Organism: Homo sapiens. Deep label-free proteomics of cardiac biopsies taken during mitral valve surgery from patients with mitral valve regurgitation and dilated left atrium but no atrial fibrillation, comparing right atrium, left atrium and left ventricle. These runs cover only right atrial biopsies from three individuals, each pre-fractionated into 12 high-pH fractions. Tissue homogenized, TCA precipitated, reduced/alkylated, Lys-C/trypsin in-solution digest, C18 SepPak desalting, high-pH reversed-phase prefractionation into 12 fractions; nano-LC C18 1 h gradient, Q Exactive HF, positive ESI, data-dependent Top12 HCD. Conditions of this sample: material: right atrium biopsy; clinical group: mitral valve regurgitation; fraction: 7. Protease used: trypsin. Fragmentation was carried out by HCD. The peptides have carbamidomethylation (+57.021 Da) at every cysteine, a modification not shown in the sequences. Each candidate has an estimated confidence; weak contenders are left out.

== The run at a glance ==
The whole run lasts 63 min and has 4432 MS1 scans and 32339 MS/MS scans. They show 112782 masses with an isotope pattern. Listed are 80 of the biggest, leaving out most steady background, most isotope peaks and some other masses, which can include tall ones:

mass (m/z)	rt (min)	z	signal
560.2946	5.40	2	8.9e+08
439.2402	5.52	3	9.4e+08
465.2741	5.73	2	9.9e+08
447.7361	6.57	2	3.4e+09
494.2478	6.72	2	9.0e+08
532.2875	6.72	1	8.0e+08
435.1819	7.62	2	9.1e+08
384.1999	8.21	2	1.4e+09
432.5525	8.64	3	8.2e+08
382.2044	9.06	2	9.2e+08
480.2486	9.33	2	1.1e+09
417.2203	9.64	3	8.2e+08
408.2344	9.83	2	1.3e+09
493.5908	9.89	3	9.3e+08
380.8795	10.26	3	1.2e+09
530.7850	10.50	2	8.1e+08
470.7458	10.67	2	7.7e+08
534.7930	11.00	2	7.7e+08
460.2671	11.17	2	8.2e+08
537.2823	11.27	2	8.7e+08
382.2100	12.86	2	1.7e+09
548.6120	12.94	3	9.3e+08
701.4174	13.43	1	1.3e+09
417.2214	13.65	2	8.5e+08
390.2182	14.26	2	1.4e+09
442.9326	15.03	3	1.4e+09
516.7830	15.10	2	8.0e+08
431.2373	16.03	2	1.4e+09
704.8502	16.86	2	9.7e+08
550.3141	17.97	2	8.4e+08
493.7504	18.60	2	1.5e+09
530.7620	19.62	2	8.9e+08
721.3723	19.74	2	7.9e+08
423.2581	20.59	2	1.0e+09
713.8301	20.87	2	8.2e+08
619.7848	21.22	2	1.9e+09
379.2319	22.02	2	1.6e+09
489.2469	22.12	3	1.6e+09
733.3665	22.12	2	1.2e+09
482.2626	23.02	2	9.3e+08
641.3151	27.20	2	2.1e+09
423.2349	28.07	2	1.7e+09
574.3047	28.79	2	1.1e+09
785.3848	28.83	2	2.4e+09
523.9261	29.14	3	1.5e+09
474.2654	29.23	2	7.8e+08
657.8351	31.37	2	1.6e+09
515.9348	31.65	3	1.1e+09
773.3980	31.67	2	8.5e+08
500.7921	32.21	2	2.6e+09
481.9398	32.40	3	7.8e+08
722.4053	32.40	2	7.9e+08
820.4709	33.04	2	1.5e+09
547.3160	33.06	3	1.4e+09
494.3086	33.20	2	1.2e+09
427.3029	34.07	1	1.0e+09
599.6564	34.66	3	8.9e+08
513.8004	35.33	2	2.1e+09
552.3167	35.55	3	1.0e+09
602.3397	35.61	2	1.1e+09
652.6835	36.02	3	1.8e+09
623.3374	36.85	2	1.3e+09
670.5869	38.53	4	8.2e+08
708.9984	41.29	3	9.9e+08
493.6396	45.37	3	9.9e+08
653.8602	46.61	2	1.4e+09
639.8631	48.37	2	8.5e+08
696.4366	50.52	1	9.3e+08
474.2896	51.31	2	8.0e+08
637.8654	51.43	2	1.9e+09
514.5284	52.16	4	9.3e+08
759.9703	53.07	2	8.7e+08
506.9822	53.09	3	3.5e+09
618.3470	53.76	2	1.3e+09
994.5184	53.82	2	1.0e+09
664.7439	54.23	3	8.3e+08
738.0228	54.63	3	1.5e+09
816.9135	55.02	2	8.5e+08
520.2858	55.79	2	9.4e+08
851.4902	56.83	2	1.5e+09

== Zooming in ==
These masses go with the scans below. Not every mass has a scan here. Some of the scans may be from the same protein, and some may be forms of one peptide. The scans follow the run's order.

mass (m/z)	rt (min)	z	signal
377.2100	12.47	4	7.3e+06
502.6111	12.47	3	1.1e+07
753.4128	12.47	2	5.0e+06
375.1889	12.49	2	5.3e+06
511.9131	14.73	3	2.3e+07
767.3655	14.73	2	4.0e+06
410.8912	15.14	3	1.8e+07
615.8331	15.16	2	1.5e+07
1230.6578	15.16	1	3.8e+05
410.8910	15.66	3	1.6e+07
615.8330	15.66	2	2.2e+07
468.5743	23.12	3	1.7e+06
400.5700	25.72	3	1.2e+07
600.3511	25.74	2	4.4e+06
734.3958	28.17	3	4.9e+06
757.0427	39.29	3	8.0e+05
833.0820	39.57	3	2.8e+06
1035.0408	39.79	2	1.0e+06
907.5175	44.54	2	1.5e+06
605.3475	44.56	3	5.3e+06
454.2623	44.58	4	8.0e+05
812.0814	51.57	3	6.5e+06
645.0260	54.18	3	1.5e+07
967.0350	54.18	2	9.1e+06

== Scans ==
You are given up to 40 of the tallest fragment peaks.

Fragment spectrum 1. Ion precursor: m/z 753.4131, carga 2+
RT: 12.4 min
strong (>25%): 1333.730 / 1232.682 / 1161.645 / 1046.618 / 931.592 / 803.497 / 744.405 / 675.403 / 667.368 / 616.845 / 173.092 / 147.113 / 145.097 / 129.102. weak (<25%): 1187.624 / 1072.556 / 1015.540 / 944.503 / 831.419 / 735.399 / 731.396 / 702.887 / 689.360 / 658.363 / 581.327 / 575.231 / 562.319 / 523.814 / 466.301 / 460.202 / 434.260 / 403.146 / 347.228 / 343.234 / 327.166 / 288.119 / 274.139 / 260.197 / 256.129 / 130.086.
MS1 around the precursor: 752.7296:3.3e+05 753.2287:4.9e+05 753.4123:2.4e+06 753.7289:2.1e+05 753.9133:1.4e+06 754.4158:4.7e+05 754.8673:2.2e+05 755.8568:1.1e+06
Top hit: TATADDKKLQSSLK (0.99)
Fragment annotation:
147.11	y1
260.20	y2
347.23	y3
434.26	y4
562.32	y5
675.40	y6
803.50	y7
931.59	y8
466.30	y8 2+
1046.62	y9
523.81	y9 2+
1161.65	y10
581.33	y10 2+
1232.68	y11
616.85	y11 2+
1333.73	y12
667.37	y12 2+
702.89	y13 2+
173.09	b2
274.14	b3
460.20	b5
575.23	b6
831.42	b8
944.50	b9
1072.56	b10
129.10	y1-H2O
130.09	y1-NH3
658.36	y12-H2O 2+
256.13	b3-H2O
327.17	b4-H2O
145.10	a2
744.41	p-H2O 2+
288.12	int(TAD)
403.15	int(TADD)

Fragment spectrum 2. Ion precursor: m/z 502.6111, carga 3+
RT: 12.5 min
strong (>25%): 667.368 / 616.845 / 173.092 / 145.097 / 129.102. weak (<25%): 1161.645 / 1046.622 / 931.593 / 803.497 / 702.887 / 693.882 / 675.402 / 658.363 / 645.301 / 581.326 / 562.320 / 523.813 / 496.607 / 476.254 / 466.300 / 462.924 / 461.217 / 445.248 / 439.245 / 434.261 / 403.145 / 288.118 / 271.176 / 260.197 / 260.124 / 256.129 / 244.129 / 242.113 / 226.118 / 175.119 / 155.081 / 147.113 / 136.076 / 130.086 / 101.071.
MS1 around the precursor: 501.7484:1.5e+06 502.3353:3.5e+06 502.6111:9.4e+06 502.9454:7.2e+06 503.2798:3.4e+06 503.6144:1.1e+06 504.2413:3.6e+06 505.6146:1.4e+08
Same neutral mass as scan 1, in a different charge state and at about the same time. The peaks in common include that scan's y8 2+, y9, y9 2+, y10, y10 2+, y11 2+, y12 2+ and y13 2+.
Top hit: TATADDKKLQSSLK (0.99)
Fragment annotation:
147.11	y1
260.20	y2
434.26	y4
562.32	y5
675.40	y6
803.50	y7
931.59	y8
466.30	y8 2+
1046.62	y9
523.81	y9 2+
1161.65	y10
581.33	y10 2+
616.85	y11 2+
667.37	y12 2+
445.25	y12 3+
702.89	y13 2+
173.09	b2
129.10	y1-H2O
130.09	y1-NH3
658.36	y12-H2O 2+
693.88	y13-H2O 2+
155.08	b2-H2O
256.13	b3-H2O
145.10	a2
496.61	p-H2O 3+
244.13	int(DK)
288.12	int(TAD)
403.15	int(TADD)
101.07	imm Q

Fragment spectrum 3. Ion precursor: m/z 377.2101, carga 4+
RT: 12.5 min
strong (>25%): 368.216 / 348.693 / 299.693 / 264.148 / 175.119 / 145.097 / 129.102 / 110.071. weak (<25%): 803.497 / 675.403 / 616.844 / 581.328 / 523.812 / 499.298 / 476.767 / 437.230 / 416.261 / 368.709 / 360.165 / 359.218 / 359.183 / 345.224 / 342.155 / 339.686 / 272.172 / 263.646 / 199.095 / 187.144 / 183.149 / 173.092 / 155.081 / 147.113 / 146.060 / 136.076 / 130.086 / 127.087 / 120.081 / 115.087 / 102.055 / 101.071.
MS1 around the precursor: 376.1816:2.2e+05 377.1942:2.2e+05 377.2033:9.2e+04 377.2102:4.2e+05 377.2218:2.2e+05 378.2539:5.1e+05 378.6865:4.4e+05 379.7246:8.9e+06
Same neutral mass as scan 2, at another charge and at about the same time. Shared peaks include that scan's b2, y1, y6, y7, y9 2+, y10 2+ and y11 2+.
Top hit: TATADDKKLQSSLK (0.99)
Fragment annotation:
147.11	y1
675.40	y6
803.50	y7
523.81	y9 2+
581.33	y10 2+
616.84	y11 2+
173.09	b2
129.10	y1-H2O
130.09	y1-NH3
155.08	b2-H2O
145.10	a2
101.07	imm Q

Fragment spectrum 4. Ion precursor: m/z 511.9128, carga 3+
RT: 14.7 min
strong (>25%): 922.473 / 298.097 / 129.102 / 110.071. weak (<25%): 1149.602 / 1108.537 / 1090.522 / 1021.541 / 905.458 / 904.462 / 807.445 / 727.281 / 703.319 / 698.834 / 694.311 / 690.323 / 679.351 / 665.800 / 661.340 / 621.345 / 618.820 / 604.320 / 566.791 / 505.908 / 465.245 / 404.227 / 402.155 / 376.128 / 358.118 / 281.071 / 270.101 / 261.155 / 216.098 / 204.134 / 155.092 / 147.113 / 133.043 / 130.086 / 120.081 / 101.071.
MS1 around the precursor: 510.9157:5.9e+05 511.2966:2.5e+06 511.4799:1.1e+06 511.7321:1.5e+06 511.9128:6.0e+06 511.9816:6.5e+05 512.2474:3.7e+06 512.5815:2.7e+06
Top hit: HCSQVDSVRGFGGK (0.99)
Fragment annotation:
147.11	y1
204.13	y2
261.16	y3
465.25	y5
621.35	y6
807.45	y8
404.23	y8 2+
922.47	y9
1021.54	y10
1149.60	y11
618.82	y12 2+
698.83	y13 2+
298.10	b2
727.28	b6
665.80	b12 2+
694.31	b13 2+
129.10	y1-H2O
130.09	y1-NH3
604.32	y6-NH3
904.46	y9-H2O
566.79	y11-NH3 2+
690.32	y13-NH3 2+
270.10	a2
505.91	p-H2O 3+
216.10	int(SQ)
358.12	int(CSQ-H2O)
376.13	int(CSQ)
101.07	imm Q
110.07	imm H
120.08	imm F
133.04	imm C(cam)

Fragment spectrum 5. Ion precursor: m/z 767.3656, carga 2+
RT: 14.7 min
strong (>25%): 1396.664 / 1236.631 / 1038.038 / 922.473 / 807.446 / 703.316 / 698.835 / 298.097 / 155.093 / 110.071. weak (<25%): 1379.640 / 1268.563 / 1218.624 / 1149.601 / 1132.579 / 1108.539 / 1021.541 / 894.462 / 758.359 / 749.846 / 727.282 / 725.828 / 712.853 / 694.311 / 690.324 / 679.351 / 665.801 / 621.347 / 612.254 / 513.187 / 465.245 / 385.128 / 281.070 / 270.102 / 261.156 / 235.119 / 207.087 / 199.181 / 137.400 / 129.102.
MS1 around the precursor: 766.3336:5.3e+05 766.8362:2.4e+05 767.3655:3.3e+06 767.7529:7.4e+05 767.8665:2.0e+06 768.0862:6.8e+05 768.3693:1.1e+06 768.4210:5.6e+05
Same neutral mass as scan 4, in a different charge state and at about the same time. Recurring here: scan 4's y3, y5, y6, y8, y9, y10, y11 and y13 2+.
Top hit: HCSQVDSVRGFGGK (0.99)
Fragment annotation:
261.16	y3
465.25	y5
621.35	y6
807.45	y8
922.47	y9
1021.54	y10
1149.60	y11
1236.63	y12
1396.66	y13
698.84	y13 2+
298.10	b2
385.13	b3
513.19	b4
612.25	b5
727.28	b6
665.80	b12 2+
694.31	b13 2+
129.10	y1-H2O
1132.58	y11-NH3
1218.62	y12-H2O
1379.64	y13-NH3
690.32	y13-NH3 2+
270.10	a2
758.36	p-H2O 2+
110.07	imm H

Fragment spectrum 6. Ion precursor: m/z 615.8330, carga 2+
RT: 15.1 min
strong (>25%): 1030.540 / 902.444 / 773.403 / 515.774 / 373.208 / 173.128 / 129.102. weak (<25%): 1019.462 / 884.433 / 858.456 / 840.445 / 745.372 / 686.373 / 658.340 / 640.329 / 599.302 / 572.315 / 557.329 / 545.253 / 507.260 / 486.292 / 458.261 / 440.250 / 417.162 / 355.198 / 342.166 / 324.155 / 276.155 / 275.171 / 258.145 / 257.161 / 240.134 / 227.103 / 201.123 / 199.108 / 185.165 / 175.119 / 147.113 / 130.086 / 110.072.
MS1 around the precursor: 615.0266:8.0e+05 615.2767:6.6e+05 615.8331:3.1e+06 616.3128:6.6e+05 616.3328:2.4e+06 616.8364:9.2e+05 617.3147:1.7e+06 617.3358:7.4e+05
Top hit: SLKESEALPEK (0.99)
Fragment annotation:
147.11	y1
276.16	y2
373.21	y3
486.29	y4
557.33	y5
686.37	y6
773.40	y7
902.44	y8
1030.54	y9
515.77	y9 2+
572.32	y10 2+
201.12	b2
458.26	b4
745.37	b7
858.46	b8
129.10	y1-H2O
130.09	y1-NH3
258.15	y2-H2O
355.20	y3-H2O
884.43	y8-H2O
507.26	y9-NH3 2+
440.25	b4-H2O
840.45	b8-H2O
173.13	a2
199.11	int(PE-CO)
227.10	int(PE)
417.16	int(ESEA)

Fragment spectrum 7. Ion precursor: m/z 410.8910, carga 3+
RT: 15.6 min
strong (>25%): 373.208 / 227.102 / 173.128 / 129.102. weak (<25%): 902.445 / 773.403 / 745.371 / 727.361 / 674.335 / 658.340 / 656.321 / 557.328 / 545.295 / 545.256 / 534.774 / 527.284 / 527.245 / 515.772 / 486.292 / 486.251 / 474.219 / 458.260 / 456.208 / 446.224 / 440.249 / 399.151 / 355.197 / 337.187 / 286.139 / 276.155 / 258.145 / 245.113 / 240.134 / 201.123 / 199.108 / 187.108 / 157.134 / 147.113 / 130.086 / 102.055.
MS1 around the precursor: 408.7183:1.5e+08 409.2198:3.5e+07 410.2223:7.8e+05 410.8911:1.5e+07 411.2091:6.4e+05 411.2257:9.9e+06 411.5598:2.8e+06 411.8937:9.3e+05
Same neutral mass as scan 6, in a different charge state. The peaks in common include that scan's y1, y2, y3, y4, y5, y7, y8 and y9 2+.
Top hit: SLKESEALPEK (0.99)
Fragment annotation:
147.11	y1
276.16	y2
373.21	y3
187.11	y3 2+
486.29	y4
557.33	y5
773.40	y7
902.45	y8
515.77	y9 2+
201.12	b2
458.26	b4
545.30	b5
674.34	b6
745.37	b7
129.10	y1-H2O
130.09	y1-NH3
258.15	y2-H2O
355.20	y3-H2O
440.25	b4-H2O
527.28	b5-H2O
656.32	b6-H2O
727.36	b7-H2O
173.13	a2
199.11	int(PE-CO)
227.10	int(PE)
474.22	int(KESE)
102.06	imm E

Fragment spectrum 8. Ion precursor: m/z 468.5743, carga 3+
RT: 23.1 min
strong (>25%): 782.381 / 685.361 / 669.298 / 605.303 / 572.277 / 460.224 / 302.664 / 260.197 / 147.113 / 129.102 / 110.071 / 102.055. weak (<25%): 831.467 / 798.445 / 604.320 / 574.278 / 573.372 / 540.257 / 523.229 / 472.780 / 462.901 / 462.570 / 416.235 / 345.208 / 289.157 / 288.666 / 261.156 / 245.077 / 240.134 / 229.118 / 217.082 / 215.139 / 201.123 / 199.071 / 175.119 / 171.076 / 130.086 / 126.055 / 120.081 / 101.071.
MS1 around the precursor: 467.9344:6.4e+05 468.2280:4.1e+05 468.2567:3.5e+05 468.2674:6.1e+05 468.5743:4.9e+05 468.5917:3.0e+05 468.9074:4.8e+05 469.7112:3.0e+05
Top hit: QKVEHIEW[Dioxidation]FR (0.90)
Fragment annotation:
175.12	y1
540.26	y3
669.30	y4
782.38	y5
460.22	y6 2+
574.28	y8 2+
523.23	y3-NH3
240.13	b2-NH3
120.08	b2-H2O 2+
604.32	b5-H2O
605.30	b5-NH3
302.66	b5-H2O 2+
101.07	a1
462.57	p-H2O 3+
462.90	p-NH3 3+
201.12	int(VE-CO)
229.12	int(VE)
102.06	imm E
110.07	imm H

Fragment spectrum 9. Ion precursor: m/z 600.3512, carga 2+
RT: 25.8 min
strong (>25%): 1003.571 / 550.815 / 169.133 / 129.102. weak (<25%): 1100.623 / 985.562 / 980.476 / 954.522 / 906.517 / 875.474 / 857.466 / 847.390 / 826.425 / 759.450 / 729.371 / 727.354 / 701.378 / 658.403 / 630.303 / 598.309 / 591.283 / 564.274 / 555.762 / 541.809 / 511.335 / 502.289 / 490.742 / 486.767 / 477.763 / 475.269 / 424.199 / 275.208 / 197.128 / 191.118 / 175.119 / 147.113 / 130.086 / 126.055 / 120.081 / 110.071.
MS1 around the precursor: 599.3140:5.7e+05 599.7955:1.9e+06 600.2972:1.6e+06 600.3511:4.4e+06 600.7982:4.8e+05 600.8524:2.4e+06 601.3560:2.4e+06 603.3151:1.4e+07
Top hit: VPPFTFHVKK (0.99)
Fragment annotation:
147.11	y1
275.21	y2
511.34	y4
658.40	y5
759.45	y6
906.52	y7
1003.57	y8
502.29	y8 2+
1100.62	y9
550.82	y9 2+
197.13	b2
826.43	b7
129.10	y1-H2O
130.09	y1-NH3
985.56	y8-H2O
541.81	y9-H2O 2+
169.13	a2
630.30	int(PFTFH)
727.35	int(PPFTFH)
729.37	int(PFTFHV)
110.07	imm H
120.08	imm F

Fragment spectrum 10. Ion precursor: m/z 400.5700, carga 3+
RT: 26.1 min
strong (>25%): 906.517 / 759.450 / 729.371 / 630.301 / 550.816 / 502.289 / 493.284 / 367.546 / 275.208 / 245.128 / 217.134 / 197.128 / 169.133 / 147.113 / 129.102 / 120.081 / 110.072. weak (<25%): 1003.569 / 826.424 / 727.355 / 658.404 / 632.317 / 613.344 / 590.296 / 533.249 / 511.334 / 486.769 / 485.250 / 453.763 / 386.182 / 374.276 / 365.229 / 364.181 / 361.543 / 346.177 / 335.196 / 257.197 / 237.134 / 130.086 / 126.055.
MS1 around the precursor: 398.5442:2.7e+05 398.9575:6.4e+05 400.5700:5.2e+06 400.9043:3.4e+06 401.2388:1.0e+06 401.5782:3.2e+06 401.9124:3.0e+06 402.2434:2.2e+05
Same neutral mass as scan 9, in a different charge state and at about the same time. Shared peaks include scan 9's y2, y4, y5, y6, y7, y8, y8 2+ and y9 2+.
Top hit: VPPFTFHVKK (0.99)
Fragment annotation:
147.11	y1
275.21	y2
374.28	y3
511.33	y4
658.40	y5
759.45	y6
906.52	y7
453.76	y7 2+
1003.57	y8
502.29	y8 2+
335.20	y8 3+
550.82	y9 2+
367.55	y9 3+
197.13	b2
826.42	b7
129.10	y1-H2O
130.09	y1-NH3
257.20	y2-H2O
493.28	y8-H2O 2+
169.13	a2
217.13	int(PF-CO)
237.13	int(HV)
245.13	int(PF)
346.18	int(PFT)
365.23	int(HVK)
386.18	int(TFH)
485.25	int(TFHV)
533.25	int(FTFH)
590.30	int(PPFTF)
630.30	int(PFTFH)
727.36	int(PPFTFH)
729.37	int(PFTFHV)
110.07	imm H
120.08	imm F

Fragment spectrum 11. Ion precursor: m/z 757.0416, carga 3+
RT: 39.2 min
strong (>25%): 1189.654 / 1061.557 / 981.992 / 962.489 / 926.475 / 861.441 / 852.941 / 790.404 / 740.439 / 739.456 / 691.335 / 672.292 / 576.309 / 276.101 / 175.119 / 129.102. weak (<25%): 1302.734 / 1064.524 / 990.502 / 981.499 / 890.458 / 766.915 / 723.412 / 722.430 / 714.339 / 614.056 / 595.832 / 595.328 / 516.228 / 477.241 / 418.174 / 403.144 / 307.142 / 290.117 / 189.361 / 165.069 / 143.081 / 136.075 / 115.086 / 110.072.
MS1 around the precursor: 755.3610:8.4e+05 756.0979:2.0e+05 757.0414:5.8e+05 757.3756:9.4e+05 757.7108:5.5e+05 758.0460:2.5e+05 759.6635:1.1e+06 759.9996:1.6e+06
Top hit: AAM[Oxidation]QFGDTEIKVTAVDVSTNR (0.99)
Fragment annotation:
175.12	y1
477.24	y4
576.31	y5
691.34	y6
790.40	y7
861.44	y8
962.49	y9
1061.56	y10
1189.65	y11
595.33	y11 2+
1302.73	y12
766.92	y14 2+
852.94	y16 2+
926.48	y17 2+
990.50	y18 2+
143.08	b2
290.12	b3
418.17	b4
981.50	y18-H2O 2+
115.09	a2
276.10	int(M[Oxidation]Q)
403.14	int(GDTE)
595.83	y11 2+ M+1
981.99	y18-H2O 2+ M+1

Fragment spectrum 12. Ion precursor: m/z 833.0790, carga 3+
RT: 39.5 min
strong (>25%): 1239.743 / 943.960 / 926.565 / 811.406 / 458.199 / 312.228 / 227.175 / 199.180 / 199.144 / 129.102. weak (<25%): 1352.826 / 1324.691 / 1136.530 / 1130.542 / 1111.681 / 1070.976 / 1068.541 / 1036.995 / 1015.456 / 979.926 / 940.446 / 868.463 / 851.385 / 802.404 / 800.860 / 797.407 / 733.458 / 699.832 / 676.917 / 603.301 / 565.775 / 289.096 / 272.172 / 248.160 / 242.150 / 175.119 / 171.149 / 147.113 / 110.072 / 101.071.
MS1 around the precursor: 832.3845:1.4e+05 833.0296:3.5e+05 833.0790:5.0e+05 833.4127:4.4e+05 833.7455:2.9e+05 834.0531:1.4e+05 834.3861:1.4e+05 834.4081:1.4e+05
Top hit: LLIQAEQTSDGPNPCDMVKQPR (0.90)
Fragment annotation:
175.12	y1
272.17	y2
1130.54	y9
565.78	y9 2+
699.83	y12 2+
800.86	y14 2+
851.39	y15 2+
979.93	y17 2+
1015.46	y18 2+
227.18	b2
1070.98	y19-NH3 2+
199.18	a2
101.07	imm Q

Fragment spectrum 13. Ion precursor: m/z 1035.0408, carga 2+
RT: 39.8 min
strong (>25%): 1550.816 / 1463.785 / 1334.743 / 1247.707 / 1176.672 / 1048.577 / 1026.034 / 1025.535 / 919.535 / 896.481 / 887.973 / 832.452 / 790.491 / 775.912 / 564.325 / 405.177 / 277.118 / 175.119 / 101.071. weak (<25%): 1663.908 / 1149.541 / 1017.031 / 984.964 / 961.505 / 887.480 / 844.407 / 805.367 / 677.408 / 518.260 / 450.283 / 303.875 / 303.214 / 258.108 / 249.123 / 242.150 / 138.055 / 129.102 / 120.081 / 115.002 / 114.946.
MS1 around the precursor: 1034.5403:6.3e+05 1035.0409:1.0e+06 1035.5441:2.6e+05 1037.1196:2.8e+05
Top hit: FEQLSESAKEELINFKR at M+1 (0.99)
Fragment annotation:
175.12	y1
303.21	y2
450.28	y3
564.33	y4
677.41	y5
790.49	y6
919.54	y7
1048.58	y8
1176.67	y9
1247.71	y10
1334.74	y11
1463.79	y12
1550.82	y13
775.91	y13 2+
1663.91	y14
832.45	y14 2+
896.48	y15 2+
277.12	b2
405.18	b3
518.26	b4
1149.54	b10
887.48	y15-H2O 2+
887.97	y15-NH3 2+
249.12	a2
1025.54	p-H2O 2+
1026.03	p-NH3 2+
242.15	int(QL)
258.11	int(EQ)
101.07	imm Q
120.08	imm F

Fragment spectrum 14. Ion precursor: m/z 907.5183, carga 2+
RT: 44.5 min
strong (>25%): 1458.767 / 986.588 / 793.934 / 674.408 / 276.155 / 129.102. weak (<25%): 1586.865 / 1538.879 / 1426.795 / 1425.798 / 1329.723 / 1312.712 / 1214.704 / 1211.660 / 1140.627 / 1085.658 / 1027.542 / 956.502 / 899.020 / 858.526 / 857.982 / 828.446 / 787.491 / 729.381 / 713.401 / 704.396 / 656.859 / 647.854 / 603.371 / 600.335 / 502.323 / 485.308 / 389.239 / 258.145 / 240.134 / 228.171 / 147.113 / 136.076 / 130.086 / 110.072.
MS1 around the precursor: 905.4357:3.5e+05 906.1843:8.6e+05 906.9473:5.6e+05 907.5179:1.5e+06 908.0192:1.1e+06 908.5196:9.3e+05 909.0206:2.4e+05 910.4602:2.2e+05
Top hit: VKKEDEVQAIATLIEK (0.99)
Fragment annotation:
147.11	y1
276.16	y2
389.24	y3
502.32	y4
603.37	y5
674.41	y6
787.49	y7
858.53	y8
986.59	y9
1085.66	y10
1214.70	y11
1329.72	y12
1458.77	y13
1586.87	y14
793.93	y14 2+
857.98	y15 2+
228.17	b2
485.31	b4
600.34	b5
729.38	b6
828.45	b7
956.50	b8
1027.54	b9
1140.63	b10
1211.66	b11
1312.71	b12
656.86	b12 2+
1425.80	b13
713.40	b13 2+
1538.88	b14
129.10	y1-H2O
130.09	y1-NH3
258.15	y2-H2O
647.85	b12-H2O 2+
704.40	b13-H2O 2+
1426.80	b13 M+1

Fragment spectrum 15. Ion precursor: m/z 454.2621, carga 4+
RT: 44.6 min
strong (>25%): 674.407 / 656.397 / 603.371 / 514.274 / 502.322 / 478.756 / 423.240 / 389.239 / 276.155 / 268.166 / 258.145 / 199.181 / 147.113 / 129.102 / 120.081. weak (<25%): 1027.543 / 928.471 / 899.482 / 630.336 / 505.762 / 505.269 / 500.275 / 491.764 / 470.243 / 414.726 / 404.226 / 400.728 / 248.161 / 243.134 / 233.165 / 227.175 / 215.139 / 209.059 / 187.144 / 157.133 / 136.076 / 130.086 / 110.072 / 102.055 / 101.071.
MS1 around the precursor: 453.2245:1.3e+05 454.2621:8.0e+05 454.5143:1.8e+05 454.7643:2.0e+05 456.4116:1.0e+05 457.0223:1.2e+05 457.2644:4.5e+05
Same neutral mass as scan 14, in a different charge state and at about the same time. Shared peaks include that scan's b9, y1, y2, y3, y4, y5 and y6.
Top hit: VKKEDEVQAIATLIEK (0.99)
Fragment annotation:
147.11	y1
276.16	y2
389.24	y3
502.32	y4
603.37	y5
674.41	y6
414.73	b7 2+
478.76	b8 2+
1027.54	b9
514.27	b9 2+
129.10	y1-H2O
130.09	y1-NH3
258.15	y2-H2O
656.40	y6-H2O
470.24	b8-NH3 2+
505.27	b9-H2O 2+
505.76	b9-NH3 2+
187.14	int(TL-CO)
199.18	int(LI-CO)
215.14	int(TL)
227.18	int(LI)
243.13	int(IE)
101.07	imm Q
102.06	imm E

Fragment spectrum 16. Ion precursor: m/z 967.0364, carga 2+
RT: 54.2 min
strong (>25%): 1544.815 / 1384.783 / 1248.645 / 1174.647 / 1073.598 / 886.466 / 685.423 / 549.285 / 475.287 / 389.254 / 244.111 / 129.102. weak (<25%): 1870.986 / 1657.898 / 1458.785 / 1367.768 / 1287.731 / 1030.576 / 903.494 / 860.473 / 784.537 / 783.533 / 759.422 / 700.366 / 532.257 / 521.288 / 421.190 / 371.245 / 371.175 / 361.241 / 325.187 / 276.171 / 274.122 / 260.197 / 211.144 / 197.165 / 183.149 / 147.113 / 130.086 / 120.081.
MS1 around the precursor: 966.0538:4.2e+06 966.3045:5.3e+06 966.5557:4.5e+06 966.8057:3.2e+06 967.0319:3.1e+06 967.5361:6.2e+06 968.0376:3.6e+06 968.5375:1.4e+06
Top hit: KFICPLTGLW[Dioxidation]PINTLK (0.90)
Fragment annotation:
147.11	y1
260.20	y2
361.24	y3
475.29	y4
685.42	y6
903.49	y7
1073.60	y9
1174.65	y10
1287.73	y11
1384.78	y12
1544.82	y13
1657.90	y14
276.17	b2
389.25	b3
549.29	b4
759.42	b6
860.47	b7
1030.58	b9
1248.65	b10
1458.79	b12
129.10	y1-H2O
130.09	y1-NH3
886.47	y7-NH3
1367.77	y12-NH3
371.25	b3-H2O
532.26	b4-NH3
521.29	a4
183.15	int(PL-CO)
211.14	int(PL)
274.12	int(IC)
325.19	int(PIN)
371.18	int(ICP)
421.19	int(FIC)
700.37	int(PLTGLW[Dioxidation])
120.08	imm F

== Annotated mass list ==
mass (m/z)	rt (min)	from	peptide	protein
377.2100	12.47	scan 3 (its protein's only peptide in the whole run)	TATADDKKLQSSLK	BTF3L4 (rests on one peptide)
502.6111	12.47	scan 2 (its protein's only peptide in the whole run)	TATADDKKLQSSLK	BTF3L4 (rests on one peptide)
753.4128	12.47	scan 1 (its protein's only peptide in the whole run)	TATADDKKLQSSLK	BTF3L4 (rests on one peptide)
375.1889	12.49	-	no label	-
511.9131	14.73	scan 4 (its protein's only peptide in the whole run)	HCSQVDSVRGFGGK	CTTN (rests on one peptide)
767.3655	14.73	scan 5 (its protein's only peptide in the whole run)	HCSQVDSVRGFGGK	CTTN (rests on one peptide)
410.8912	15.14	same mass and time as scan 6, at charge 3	SLKESEALPEK	CAVIN1
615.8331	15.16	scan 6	SLKESEALPEK	CAVIN1
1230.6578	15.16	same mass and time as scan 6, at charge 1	SLKESEALPEK	CAVIN1
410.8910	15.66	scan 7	SLKESEALPEK	CAVIN1
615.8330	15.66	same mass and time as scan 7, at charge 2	SLKESEALPEK	CAVIN1
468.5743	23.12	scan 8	QKVEHIEW[Dioxidation]FR	MRPS31
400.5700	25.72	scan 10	VPPFTFHVKK	CAVIN1
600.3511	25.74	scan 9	VPPFTFHVKK	CAVIN1
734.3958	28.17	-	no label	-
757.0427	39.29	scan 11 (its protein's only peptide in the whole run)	AAM[Oxidation]QFGDTEIKVTAVDVSTNR	HSPA12B (rests on one peptide)
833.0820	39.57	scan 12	LLIQAEQTSDGPNPCDMVKQPR	CACNA2D1
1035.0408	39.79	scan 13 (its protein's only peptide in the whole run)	FEQLSESAKEELINFKR at M+1	SNX5 (rests on one peptide)
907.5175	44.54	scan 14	VKKEDEVQAIATLIEK	CCDC43
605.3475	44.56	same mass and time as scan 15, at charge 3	VKKEDEVQAIATLIEK	CCDC43
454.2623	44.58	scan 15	VKKEDEVQAIATLIEK	CCDC43
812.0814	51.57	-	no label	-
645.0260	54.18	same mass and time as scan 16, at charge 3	KFICPLTGLW[Dioxidation]PINTLK	APOH
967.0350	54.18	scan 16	KFICPLTGLW[Dioxidation]PINTLK	APOH

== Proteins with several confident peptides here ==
- Scans 6, 7, 9 and 10: 2 peptides of Caveolae-associated protein 1 (CAVIN1, Q6NZI2). These scans cover residues 171-181 and 318-327 of its 390 residues.